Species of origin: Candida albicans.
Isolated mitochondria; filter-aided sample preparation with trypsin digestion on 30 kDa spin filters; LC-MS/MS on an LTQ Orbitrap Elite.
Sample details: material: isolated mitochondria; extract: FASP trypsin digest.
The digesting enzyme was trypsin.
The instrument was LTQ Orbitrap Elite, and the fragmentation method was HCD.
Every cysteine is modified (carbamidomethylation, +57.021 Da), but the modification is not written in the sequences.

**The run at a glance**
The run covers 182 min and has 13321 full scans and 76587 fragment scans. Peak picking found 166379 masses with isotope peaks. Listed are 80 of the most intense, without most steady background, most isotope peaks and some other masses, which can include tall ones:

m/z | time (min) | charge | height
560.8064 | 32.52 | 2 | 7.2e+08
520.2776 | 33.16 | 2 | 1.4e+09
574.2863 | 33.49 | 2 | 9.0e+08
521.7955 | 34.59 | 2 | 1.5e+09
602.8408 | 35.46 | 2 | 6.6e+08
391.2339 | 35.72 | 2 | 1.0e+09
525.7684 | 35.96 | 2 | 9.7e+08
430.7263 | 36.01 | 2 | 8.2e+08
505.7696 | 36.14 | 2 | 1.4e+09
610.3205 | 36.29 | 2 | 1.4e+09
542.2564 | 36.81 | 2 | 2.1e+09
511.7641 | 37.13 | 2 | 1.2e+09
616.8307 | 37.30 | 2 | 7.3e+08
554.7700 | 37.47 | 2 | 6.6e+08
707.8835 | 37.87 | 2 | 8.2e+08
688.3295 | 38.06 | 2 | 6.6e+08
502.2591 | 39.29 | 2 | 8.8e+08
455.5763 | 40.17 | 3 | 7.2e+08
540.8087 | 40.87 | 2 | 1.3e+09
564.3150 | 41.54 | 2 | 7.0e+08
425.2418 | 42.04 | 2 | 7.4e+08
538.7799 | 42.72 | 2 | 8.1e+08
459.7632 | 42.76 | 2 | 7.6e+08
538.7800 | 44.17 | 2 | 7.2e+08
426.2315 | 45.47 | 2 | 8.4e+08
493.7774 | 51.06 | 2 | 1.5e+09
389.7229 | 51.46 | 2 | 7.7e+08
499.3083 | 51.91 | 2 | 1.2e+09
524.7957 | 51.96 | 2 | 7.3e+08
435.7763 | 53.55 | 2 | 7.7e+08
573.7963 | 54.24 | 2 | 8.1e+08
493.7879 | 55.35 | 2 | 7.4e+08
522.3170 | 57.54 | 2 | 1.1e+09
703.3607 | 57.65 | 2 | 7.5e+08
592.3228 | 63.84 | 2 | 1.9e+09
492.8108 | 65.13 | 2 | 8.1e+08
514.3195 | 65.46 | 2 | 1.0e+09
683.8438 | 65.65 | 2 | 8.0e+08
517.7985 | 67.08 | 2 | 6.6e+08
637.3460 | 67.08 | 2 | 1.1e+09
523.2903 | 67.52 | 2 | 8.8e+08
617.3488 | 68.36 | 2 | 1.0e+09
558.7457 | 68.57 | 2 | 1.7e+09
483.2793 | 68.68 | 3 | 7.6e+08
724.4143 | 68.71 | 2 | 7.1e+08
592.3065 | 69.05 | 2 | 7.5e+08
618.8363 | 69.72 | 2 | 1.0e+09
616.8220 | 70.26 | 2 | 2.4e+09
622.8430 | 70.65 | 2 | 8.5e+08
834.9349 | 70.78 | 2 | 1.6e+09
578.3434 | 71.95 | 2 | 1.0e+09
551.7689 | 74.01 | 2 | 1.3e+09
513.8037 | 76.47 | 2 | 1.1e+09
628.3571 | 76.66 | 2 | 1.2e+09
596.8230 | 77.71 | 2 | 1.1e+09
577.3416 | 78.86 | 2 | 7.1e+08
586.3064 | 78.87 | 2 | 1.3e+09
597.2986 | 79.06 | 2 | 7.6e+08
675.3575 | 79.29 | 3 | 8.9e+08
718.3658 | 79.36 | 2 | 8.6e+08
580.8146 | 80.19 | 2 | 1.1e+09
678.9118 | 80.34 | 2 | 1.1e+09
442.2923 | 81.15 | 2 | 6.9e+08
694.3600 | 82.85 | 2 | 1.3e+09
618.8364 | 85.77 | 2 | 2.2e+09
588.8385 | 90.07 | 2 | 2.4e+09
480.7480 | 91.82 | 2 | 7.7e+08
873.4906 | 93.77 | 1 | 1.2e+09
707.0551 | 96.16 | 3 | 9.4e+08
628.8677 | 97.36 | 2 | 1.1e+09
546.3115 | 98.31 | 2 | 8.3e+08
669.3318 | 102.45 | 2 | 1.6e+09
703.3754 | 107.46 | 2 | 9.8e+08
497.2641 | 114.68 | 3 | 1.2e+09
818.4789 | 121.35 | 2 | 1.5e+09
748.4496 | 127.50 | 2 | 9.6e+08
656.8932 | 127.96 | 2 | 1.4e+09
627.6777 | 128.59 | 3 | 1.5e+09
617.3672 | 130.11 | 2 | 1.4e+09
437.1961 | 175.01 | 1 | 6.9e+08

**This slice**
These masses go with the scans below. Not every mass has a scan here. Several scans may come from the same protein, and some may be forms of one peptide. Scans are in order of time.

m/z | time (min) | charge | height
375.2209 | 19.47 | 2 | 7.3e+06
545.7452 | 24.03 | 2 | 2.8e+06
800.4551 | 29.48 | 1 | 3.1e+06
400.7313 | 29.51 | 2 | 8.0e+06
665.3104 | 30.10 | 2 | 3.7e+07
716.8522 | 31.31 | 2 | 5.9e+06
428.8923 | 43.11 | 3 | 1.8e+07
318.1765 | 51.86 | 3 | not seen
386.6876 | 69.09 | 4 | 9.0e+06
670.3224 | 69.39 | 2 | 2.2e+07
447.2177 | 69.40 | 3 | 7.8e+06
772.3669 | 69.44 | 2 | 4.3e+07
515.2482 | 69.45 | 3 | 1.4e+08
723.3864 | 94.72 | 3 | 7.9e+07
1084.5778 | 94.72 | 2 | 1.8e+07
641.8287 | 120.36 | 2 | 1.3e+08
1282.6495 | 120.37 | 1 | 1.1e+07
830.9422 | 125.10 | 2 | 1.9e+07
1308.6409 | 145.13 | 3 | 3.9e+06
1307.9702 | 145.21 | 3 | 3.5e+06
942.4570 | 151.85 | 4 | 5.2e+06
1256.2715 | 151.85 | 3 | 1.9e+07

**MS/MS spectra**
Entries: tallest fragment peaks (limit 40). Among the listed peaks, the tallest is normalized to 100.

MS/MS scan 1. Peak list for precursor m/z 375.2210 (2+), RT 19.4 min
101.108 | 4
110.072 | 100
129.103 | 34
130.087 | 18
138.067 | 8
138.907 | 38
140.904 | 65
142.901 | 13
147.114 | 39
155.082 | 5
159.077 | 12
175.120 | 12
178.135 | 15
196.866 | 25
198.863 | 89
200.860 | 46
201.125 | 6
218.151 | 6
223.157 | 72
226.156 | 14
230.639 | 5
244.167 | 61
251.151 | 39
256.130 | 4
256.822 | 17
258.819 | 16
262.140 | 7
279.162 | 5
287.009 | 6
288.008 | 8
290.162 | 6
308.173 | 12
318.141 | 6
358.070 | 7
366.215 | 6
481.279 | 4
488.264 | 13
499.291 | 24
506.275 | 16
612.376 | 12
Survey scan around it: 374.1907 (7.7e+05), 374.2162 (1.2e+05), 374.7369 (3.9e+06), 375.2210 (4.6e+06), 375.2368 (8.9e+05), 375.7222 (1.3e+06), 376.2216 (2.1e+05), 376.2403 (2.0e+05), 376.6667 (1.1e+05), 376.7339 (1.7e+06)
Suggested sequence: HIGPTPK 0.99
Labelled peaks: 147.114 -> y1+, 244.167 -> y2+, 499.291 -> y5+, 612.376 -> y6+, 251.151 -> b2+, 308.173 -> b3+, 506.275 -> b5+, 129.103 -> y1-H2O+, 130.087 -> y1-NH3+, 226.156 -> y2-H2O+, 481.279 -> y5-H2O+, 290.162 -> b3-H2O+, 488.264 -> b5-H2O+, 223.157 -> a2+, 366.215 -> precursor-H2O++, 155.082 -> internal GP, 256.130 -> internal GPT, 101.108 -> imm K, 110.072 -> imm H

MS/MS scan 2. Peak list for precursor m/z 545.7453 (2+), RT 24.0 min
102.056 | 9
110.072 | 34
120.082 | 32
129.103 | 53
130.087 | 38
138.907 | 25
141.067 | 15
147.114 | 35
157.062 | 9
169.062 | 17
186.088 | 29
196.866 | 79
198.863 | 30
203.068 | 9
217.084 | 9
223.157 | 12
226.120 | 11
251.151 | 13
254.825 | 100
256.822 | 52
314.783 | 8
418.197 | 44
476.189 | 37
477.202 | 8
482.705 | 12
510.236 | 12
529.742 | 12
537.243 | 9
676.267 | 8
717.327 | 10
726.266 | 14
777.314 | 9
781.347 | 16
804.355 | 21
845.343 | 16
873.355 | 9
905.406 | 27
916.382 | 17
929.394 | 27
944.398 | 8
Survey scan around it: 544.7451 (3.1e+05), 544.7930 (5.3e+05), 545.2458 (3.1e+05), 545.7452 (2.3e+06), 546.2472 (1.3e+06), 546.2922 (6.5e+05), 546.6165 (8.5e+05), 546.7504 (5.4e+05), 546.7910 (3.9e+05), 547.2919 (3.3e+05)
Suggested sequence: ANTSSENFAK with a sodium ion in place of a proton (+21.982 Da) (unlocalised) 0.90
Labelled peaks: 147.114 -> y1+, 717.327 -> y6+, 804.355 -> y7+, 905.406 -> y8+, 186.088 -> b2+, 726.266 -> b7+, 129.103 -> y1-H2O+, 130.087 -> y1-NH3+, 169.062 -> b2-NH3+, 120.082 -> imm F

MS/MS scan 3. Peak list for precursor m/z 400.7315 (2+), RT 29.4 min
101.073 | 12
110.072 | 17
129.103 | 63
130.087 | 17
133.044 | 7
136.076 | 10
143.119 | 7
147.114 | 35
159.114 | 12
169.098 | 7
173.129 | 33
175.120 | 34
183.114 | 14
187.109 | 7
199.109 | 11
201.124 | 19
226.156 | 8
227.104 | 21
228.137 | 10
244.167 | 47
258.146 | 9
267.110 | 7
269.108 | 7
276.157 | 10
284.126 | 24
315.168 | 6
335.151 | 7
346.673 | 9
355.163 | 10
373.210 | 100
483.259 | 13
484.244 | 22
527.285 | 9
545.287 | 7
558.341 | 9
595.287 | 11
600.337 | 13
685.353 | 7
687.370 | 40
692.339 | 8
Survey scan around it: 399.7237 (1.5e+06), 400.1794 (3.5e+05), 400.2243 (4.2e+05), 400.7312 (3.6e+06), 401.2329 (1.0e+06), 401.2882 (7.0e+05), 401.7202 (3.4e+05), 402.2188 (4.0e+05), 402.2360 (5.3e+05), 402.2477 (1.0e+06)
Suggested sequence: LSVQPEK 0.99
Labelled peaks: 147.114 -> y1+, 276.157 -> y2+, 373.210 -> y3+, 600.337 -> y5+, 687.370 -> y6+, 201.124 -> b2+, 129.103 -> y1-H2O+, 130.087 -> y1-NH3+, 258.146 -> y2-H2O+, 483.259 -> y4-H2O+, 484.244 -> y4-NH3+, 183.114 -> b2-H2O+, 173.129 -> a2+, 159.114 -> internal SV-CO, 169.098 -> internal SV-H2O, 187.109 -> internal SV, 199.109 -> internal PE-CO, 227.104 -> internal PE, 228.137 -> internal VQ, 315.168 -> internal SVQ, 355.163 -> internal QPE

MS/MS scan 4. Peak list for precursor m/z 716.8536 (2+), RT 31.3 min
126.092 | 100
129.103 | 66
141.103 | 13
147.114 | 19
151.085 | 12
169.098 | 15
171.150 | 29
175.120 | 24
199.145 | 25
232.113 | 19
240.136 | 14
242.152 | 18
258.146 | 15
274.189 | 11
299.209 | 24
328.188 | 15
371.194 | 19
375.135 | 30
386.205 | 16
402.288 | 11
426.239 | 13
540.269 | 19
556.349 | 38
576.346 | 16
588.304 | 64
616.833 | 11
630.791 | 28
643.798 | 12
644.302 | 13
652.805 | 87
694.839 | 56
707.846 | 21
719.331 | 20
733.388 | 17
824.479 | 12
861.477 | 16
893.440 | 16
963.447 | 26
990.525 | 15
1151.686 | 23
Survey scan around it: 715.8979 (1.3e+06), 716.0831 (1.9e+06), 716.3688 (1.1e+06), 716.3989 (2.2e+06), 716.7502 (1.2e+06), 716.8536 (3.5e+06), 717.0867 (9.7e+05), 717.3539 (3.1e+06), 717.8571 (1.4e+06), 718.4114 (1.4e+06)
Suggested sequence: no peptide assigned

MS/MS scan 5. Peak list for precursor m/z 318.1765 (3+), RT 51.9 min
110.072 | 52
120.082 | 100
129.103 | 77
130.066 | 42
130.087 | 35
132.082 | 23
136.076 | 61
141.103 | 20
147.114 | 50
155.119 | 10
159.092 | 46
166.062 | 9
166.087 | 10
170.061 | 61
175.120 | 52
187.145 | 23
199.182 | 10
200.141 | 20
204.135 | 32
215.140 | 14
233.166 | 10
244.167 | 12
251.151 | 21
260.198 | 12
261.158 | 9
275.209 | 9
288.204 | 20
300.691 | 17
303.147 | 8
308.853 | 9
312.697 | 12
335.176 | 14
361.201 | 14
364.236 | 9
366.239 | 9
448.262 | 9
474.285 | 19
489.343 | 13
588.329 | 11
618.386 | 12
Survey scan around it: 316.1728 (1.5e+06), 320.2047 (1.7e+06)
Suggested sequence: NLHWNIR 0.35
Labelled peaks: 175.120 -> y1+, 288.204 -> y2+, 588.329 -> y4+, 200.141 -> a2+, 110.072 -> imm H, 159.092 -> imm W

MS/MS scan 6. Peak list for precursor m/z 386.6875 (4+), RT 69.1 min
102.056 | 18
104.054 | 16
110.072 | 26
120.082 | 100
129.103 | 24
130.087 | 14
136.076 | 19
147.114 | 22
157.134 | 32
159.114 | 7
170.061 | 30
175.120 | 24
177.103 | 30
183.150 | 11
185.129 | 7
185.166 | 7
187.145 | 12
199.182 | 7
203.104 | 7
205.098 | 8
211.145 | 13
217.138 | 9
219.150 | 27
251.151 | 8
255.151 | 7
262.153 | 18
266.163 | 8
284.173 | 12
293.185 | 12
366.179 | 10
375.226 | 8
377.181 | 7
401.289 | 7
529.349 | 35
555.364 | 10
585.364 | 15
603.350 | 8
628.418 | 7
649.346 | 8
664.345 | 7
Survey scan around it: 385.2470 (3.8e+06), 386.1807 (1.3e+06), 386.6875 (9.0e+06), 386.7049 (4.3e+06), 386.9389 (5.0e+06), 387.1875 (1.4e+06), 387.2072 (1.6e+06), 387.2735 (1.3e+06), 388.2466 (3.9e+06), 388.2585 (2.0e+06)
Suggested sequence: GFTESEMLDHLHK 0.90
Labelled peaks: 147.114 -> y1+, 284.173 -> y2+, 649.346 -> y5+, 205.098 -> b2+, 129.103 -> y1-H2O+, 130.087 -> y1-NH3+, 266.163 -> y2-H2O+, 177.103 -> a2+, 366.179 -> internal LDH, 102.056 -> imm E, 104.054 -> imm M, 110.072 -> imm H, 120.082 -> imm F

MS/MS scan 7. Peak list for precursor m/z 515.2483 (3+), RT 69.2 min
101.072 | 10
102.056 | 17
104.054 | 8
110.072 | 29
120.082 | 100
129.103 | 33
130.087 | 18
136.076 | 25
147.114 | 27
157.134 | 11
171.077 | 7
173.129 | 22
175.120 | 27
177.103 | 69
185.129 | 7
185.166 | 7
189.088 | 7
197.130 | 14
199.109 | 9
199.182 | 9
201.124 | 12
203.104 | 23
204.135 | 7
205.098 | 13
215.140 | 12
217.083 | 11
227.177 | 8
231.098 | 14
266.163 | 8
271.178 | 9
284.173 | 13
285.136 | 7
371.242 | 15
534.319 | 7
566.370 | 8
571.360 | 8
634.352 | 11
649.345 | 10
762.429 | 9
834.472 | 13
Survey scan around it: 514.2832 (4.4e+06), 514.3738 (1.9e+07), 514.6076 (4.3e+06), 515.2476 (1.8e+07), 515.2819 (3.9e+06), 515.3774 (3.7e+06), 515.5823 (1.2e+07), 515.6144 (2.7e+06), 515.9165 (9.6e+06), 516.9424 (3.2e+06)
Same neutral mass as scan 6, in a different charge state and at about the same time. Shared peaks include that scan's b2+, y1+, y2+ and y5+.
Suggested sequence: GFTESEMLDHLHK 0.99
Labelled peaks: 147.114 -> y1+, 284.173 -> y2+, 534.319 -> y4+, 649.345 -> y5+, 762.429 -> y6+, 205.098 -> b2+, 129.103 -> y1-H2O+, 130.087 -> y1-NH3+, 266.163 -> y2-H2O+, 177.103 -> a2+, 189.088 -> internal ES-CO, 203.104 -> internal TE-CO, 217.083 -> internal ES, 231.098 -> internal TE, 102.056 -> imm E, 104.054 -> imm M, 110.072 -> imm H, 120.082 -> imm F

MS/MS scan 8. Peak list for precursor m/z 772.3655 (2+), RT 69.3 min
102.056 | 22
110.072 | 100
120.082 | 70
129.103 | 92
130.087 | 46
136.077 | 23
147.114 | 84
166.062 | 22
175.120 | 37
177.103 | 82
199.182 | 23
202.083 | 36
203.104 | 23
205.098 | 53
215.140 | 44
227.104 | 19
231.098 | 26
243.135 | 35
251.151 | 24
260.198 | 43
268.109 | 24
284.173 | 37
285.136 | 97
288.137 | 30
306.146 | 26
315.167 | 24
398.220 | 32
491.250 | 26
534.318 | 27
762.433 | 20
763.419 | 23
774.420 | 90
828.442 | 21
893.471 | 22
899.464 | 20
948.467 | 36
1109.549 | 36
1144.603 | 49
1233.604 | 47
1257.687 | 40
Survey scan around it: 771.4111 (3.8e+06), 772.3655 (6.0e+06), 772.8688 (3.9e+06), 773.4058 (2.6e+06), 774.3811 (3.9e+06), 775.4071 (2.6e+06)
Same neutral mass as scan 6, at another charge and at about the same time. Shared peaks include that scan's b2+, y1+ and y2+.
Suggested sequence: GFTESEMLDHLHK 0.99
Labelled peaks: 147.114 -> y1+, 284.173 -> y2+, 534.318 -> y4+, 762.433 -> y6+, 893.471 -> y7+, 1109.549 -> y9+, 205.098 -> b2+, 306.146 -> b3+, 129.103 -> y1-H2O+, 130.087 -> y1-NH3+, 288.137 -> b3-H2O+, 177.103 -> a2+, 102.056 -> imm E, 110.072 -> imm H, 120.082 -> imm F

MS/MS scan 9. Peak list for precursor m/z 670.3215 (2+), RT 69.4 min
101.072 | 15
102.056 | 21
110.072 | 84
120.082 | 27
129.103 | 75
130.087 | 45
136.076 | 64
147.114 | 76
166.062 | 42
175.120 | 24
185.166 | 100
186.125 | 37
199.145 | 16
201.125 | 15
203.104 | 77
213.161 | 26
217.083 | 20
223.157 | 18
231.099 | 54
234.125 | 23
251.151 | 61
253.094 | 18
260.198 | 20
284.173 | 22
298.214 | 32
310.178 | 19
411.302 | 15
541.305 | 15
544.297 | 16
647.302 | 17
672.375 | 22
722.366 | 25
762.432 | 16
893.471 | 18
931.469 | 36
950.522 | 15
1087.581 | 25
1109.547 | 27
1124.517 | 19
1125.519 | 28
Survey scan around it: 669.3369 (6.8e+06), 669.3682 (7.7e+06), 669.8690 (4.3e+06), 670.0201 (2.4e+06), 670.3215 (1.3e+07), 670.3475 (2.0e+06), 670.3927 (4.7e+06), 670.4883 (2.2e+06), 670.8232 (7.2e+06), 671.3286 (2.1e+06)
Relative to scan 8, this peptide measures about 204.09 Da lighter. Recurring here: that scan's y1+, y2+, y6+, y7+ and y9+.
Suggested sequence: TESEMLDHLHK 0.99
Labelled peaks: 147.114 -> y1+, 284.173 -> y2+, 762.432 -> y6+, 893.471 -> y7+, 1109.547 -> y9+, 231.099 -> b2+, 129.103 -> y1-H2O+, 130.087 -> y1-NH3+, 203.104 -> a2+, 102.056 -> imm E, 110.072 -> imm H

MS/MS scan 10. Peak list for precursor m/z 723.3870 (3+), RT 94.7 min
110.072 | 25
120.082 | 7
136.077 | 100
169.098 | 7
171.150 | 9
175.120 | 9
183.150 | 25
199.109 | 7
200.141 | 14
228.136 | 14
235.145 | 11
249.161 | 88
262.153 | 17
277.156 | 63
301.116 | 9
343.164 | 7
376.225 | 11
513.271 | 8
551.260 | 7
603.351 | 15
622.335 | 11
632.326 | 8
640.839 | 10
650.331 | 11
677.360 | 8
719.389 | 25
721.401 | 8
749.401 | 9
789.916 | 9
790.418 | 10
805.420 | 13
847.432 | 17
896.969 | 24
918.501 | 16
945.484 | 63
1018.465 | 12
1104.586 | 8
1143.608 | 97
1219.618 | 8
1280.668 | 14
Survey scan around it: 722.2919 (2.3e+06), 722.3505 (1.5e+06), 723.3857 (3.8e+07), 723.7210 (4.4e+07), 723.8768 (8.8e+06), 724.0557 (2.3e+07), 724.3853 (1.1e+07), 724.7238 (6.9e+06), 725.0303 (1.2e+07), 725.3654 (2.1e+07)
Suggested sequence: IYVVDANLHPQTVDVIESR 0.99
Labelled peaks: 175.120 -> y1+, 262.153 -> y2+, 603.351 -> y5+, 918.501 -> y8+, 1143.608 -> y10+, 1280.668 -> y11+, 640.839 -> y11++, 789.916 -> y14++, 847.432 -> y15++, 896.969 -> y16++, 277.156 -> b2+, 376.225 -> b3+, 632.326 -> y11-NH3++, 1104.586 -> b10-H2O+, 945.484 -> b17-NH3++, 249.161 -> a2+, 200.141 -> internal NL-CO, 228.136 -> internal NL, 301.116 -> internal DAN, 110.072 -> imm H, 136.077 -> imm Y, 790.418 -> y14++ M+1

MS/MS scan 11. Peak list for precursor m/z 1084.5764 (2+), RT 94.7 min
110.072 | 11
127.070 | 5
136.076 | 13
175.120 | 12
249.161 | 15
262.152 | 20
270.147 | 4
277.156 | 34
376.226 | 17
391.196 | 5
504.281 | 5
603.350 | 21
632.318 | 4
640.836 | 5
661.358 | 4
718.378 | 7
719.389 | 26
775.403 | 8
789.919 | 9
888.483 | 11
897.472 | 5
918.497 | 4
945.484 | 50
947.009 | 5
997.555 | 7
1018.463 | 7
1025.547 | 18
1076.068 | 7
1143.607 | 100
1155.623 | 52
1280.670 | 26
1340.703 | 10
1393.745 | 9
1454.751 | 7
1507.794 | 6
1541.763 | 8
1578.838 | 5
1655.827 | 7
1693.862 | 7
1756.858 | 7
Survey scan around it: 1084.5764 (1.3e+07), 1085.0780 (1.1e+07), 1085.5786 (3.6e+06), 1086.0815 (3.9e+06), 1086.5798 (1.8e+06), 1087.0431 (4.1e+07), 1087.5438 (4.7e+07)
Same neutral mass as scan 10, at another charge and at about the same time. The peaks in common include that scan's y1+, y2+, y5+, y8+, y10+, y11+, y11++ and y14++.
Suggested sequence: IYVVDANLHPQTVDVIESR 0.99
Labelled peaks: 175.120 -> y1+, 262.152 -> y2+, 391.196 -> y3+, 504.281 -> y4+, 603.350 -> y5+, 718.378 -> y6+, 918.497 -> y8+, 1143.607 -> y10+, 1280.670 -> y11+, 640.836 -> y11++, 1393.745 -> y12+, 1507.794 -> y13+, 1578.838 -> y14+, 789.919 -> y14++, 1693.862 -> y15+, 277.156 -> b2+, 376.226 -> b3+, 661.358 -> b6+, 775.403 -> b7+, 888.483 -> b8+, 1025.547 -> b9+, 632.318 -> y11-NH3++, 945.484 -> b17-NH3++, 249.161 -> a2+, 997.555 -> a9+, 1076.068 -> precursor-NH3++, 110.072 -> imm H, 136.076 -> imm Y

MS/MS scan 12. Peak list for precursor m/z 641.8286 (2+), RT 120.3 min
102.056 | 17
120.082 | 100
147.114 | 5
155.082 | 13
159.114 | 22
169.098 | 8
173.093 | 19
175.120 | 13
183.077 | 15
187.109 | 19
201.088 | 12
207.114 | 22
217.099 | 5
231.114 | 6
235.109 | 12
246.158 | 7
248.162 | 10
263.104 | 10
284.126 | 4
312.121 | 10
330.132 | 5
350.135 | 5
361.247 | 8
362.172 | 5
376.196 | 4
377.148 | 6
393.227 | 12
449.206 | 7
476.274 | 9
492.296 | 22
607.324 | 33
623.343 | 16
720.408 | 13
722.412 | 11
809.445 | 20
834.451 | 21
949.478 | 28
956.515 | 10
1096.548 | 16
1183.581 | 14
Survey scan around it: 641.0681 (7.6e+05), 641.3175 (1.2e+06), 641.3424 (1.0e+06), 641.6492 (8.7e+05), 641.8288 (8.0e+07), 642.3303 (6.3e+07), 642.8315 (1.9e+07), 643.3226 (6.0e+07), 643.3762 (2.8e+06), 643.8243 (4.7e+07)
Suggested sequence: VSFDNLDVFAR 0.99
Labelled peaks: 175.120 -> y1+, 246.158 -> y2+, 393.227 -> y3+, 492.296 -> y4+, 607.324 -> y5+, 720.408 -> y6+, 834.451 -> y7+, 949.478 -> y8+, 1096.548 -> y9+, 1183.581 -> y10+, 187.109 -> b2+, 449.206 -> b4+, 376.196 -> y3-NH3+, 169.098 -> b2-H2O+, 159.114 -> a2+, 207.114 -> internal SF-CO, 217.099 -> internal SF-H2O, 235.109 -> internal SF, 263.104 -> internal FD, 350.135 -> internal SFD, 362.172 -> internal DVF, 377.148 -> internal FDN, 120.082 -> imm F

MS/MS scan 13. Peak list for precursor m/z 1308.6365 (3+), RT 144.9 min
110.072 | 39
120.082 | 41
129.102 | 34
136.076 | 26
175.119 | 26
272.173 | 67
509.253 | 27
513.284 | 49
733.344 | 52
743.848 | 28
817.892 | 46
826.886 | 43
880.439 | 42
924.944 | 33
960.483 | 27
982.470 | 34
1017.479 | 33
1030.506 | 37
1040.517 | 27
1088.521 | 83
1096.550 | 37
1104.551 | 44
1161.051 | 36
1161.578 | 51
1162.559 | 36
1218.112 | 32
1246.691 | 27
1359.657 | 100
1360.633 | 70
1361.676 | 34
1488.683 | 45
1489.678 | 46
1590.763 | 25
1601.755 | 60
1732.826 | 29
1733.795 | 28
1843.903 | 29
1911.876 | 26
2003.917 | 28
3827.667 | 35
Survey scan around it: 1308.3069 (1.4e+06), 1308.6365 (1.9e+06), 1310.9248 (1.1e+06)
Suggested sequence: RLQDYGFHAPTMSFPVAGTLMIEPTESENLGELDR via the M+2 peak 0.85; alternatively RLQDYGFHAPTMSFPVAGTLMIEPTESEN(deam)LGELDR via the M+1 peak 0.05
The 1 Da shift has two readings: isotope or deamidation.
Labelled peaks, taking the likeliest candidate: 175.119 -> y1+, 1359.657 -> y12+, 1488.683 -> y13+, 1601.755 -> y14+, 1732.826 -> y15+, 513.284 -> b4+, 880.439 -> b7+, 1017.479 -> b8+, 509.253 -> b8++, 1088.521 -> b9+, 1161.051 -> b21++, 1360.633 -> y25-NH3++, 743.848 -> b13-H2O++, 1030.506 -> b19-NH3++, 110.072 -> imm H, 120.082 -> imm F, 136.076 -> imm Y, 1489.678 -> y13+ M+1

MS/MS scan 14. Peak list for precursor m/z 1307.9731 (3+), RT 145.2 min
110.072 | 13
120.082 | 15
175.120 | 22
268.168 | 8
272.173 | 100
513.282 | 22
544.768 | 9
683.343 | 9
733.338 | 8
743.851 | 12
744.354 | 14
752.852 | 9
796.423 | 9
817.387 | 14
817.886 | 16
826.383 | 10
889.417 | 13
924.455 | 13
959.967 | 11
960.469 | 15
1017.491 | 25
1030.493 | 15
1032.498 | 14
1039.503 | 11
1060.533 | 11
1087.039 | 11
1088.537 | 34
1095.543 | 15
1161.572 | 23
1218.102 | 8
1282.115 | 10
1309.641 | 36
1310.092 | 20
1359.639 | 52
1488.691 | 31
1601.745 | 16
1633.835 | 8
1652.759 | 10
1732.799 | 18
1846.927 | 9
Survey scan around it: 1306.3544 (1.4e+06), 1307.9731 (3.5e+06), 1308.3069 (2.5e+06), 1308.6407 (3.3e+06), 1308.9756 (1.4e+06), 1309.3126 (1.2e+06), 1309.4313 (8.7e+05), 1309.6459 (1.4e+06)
Suggested sequence: RLQDYGFHAPTMSFPVAGTLMIEPTESENLGELDR 0.90
Labelled peaks: 175.120 -> y1+, 1032.498 -> y9+, 1359.639 -> y12+, 1488.691 -> y13+, 1601.745 -> y14+, 1732.799 -> y15+, 513.282 -> b4+, 1017.491 -> b8+, 1088.537 -> b9+, 544.768 -> b9++, 752.852 -> b13++, 826.383 -> b14++, 924.455 -> b16++, 959.967 -> b17++, 1095.543 -> b20++, 1282.115 -> b23++, 1309.641 -> y24-H2O++, 743.851 -> b13-H2O++, 744.354 -> b13-NH3++, 817.387 -> b14-H2O++, 817.886 -> b14-NH3++, 1030.493 -> b19-NH3++, 1087.039 -> b20-NH3++, 1060.533 -> a9+, 110.072 -> imm H, 120.082 -> imm F, 960.469 -> b17++ M+1

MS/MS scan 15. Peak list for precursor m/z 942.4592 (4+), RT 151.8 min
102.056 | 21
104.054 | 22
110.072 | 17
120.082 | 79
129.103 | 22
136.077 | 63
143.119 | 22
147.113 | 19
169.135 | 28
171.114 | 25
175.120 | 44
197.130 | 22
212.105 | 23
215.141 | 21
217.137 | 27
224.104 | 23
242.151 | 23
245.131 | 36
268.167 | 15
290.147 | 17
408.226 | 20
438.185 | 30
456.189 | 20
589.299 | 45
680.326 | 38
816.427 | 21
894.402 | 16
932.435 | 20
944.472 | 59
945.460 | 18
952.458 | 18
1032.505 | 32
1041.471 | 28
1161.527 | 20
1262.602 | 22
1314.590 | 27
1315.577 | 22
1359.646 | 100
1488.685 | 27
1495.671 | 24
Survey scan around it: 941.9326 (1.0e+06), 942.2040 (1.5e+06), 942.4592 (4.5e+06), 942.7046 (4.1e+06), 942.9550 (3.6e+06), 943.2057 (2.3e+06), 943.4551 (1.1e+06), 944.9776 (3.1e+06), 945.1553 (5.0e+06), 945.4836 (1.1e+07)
Suggested sequence: LQDYGFHAPTMSFPVAGTLMIEPTESENLGELDR via the M+1 peak 0.90
Labelled peaks: 175.120 -> y1+, 290.147 -> y2+, 589.299 -> y5+, 816.427 -> y7+, 945.460 -> y8+, 1032.505 -> y9+, 1161.527 -> y10+, 1262.602 -> y11+, 1359.646 -> y12+, 680.326 -> y12++, 1488.685 -> y13+, 242.151 -> b2+, 932.435 -> b8+, 1495.671 -> b13+, 952.458 -> b18-NH3++, 143.119 -> internal VA-CO, 169.135 -> internal PV-CO, 171.114 -> internal VA, 197.130 -> internal PV, 215.141 -> internal TL, 217.137 -> internal FP-CO, 245.131 -> internal FP, 268.167 -> internal PVA, 102.056 -> imm E, 104.054 -> imm M, 110.072 -> imm H, 120.082 -> imm F, 136.077 -> imm Y

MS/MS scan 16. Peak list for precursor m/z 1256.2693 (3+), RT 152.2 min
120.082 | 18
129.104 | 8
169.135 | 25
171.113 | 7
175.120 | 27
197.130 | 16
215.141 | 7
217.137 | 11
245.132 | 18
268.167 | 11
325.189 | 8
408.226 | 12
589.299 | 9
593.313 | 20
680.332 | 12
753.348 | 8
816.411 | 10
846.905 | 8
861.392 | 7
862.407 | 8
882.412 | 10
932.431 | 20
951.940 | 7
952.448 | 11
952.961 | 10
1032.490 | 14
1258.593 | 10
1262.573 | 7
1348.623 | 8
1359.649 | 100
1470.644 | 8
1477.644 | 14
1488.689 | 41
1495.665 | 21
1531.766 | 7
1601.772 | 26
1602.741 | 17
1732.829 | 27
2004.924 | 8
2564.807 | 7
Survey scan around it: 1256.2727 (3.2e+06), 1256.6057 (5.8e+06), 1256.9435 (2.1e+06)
Suggested sequence: LQDYGFHAPTMSFPVAGTLMIEPTESENLGELDR via the M+1 peak 0.90
Labelled peaks: 175.120 -> y1+, 589.299 -> y5+, 816.411 -> y7+, 1032.490 -> y9+, 1262.573 -> y11+, 1359.649 -> y12+, 680.332 -> y12++, 1488.689 -> y13+, 1601.772 -> y14+, 1732.829 -> y15+, 861.392 -> b7+, 932.431 -> b8+, 1348.623 -> b12+, 1495.665 -> b13+, 1470.644 -> y13-H2O+, 1477.644 -> b13-H2O+, 951.940 -> b18-H2O++, 952.448 -> b18-NH3++, 169.135 -> internal PV-CO, 171.113 -> internal VA, 197.130 -> internal PV, 215.141 -> internal TL, 245.132 -> internal FP, 268.167 -> internal PVA, 325.189 -> internal PVAG, 120.082 -> imm F

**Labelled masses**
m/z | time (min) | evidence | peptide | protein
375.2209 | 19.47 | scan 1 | HIGPTPK | GCV2
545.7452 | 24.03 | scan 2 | ANTSSENFAK with a sodium ion in place of a proton (+21.982 Da); the site is not settled | GCV2
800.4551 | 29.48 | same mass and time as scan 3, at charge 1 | LSVQPEK | GCV2
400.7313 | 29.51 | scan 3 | LSVQPEK | GCV2
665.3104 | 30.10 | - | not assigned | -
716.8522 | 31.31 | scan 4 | not assigned | -
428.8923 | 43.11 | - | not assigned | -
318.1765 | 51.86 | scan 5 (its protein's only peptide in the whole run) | NLHWNIR (only a guess) | NADH/NAD(+) kinase (A0A1D8PKE0), if the peptide is right (rests on one peptide)
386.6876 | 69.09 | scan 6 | GFTESEMLDHLHK | GCV2
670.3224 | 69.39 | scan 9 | TESEMLDHLHK | GCV2
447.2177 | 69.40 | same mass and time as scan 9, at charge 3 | TESEMLDHLHK | GCV2
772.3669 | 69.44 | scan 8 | GFTESEMLDHLHK | GCV2
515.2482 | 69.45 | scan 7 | GFTESEMLDHLHK | GCV2
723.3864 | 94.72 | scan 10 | IYVVDANLHPQTVDVIESR | a variant or close relative of GCV2
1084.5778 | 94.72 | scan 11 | IYVVDANLHPQTVDVIESR | a variant or close relative of GCV2
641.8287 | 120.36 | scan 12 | VSFDNLDVFAR | GCV2
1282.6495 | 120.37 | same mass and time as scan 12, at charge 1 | VSFDNLDVFAR | GCV2
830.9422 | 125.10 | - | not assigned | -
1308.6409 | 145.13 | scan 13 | RLQDYGFHAPTMSFPVAGTLMIEPTESENLGELDR via the M+2 peak | a variant or close relative of GCV2
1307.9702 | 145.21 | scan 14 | RLQDYGFHAPTMSFPVAGTLMIEPTESENLGELDR | a variant or close relative of GCV2
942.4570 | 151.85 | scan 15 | LQDYGFHAPTMSFPVAGTLMIEPTESENLGELDR via the M+1 peak | a variant or close relative of GCV2
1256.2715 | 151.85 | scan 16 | LQDYGFHAPTMSFPVAGTLMIEPTESENLGELDR via the M+1 peak | a variant or close relative of GCV2

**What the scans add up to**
- Scans 1, 2, 3, 6, 7, 8, 9, 10, 11, 12, 13, 14, 15 and 16: 9 peptides of Glycine cleavage system P protein (GCV2, A0A1D8PE97) or of its close relatives.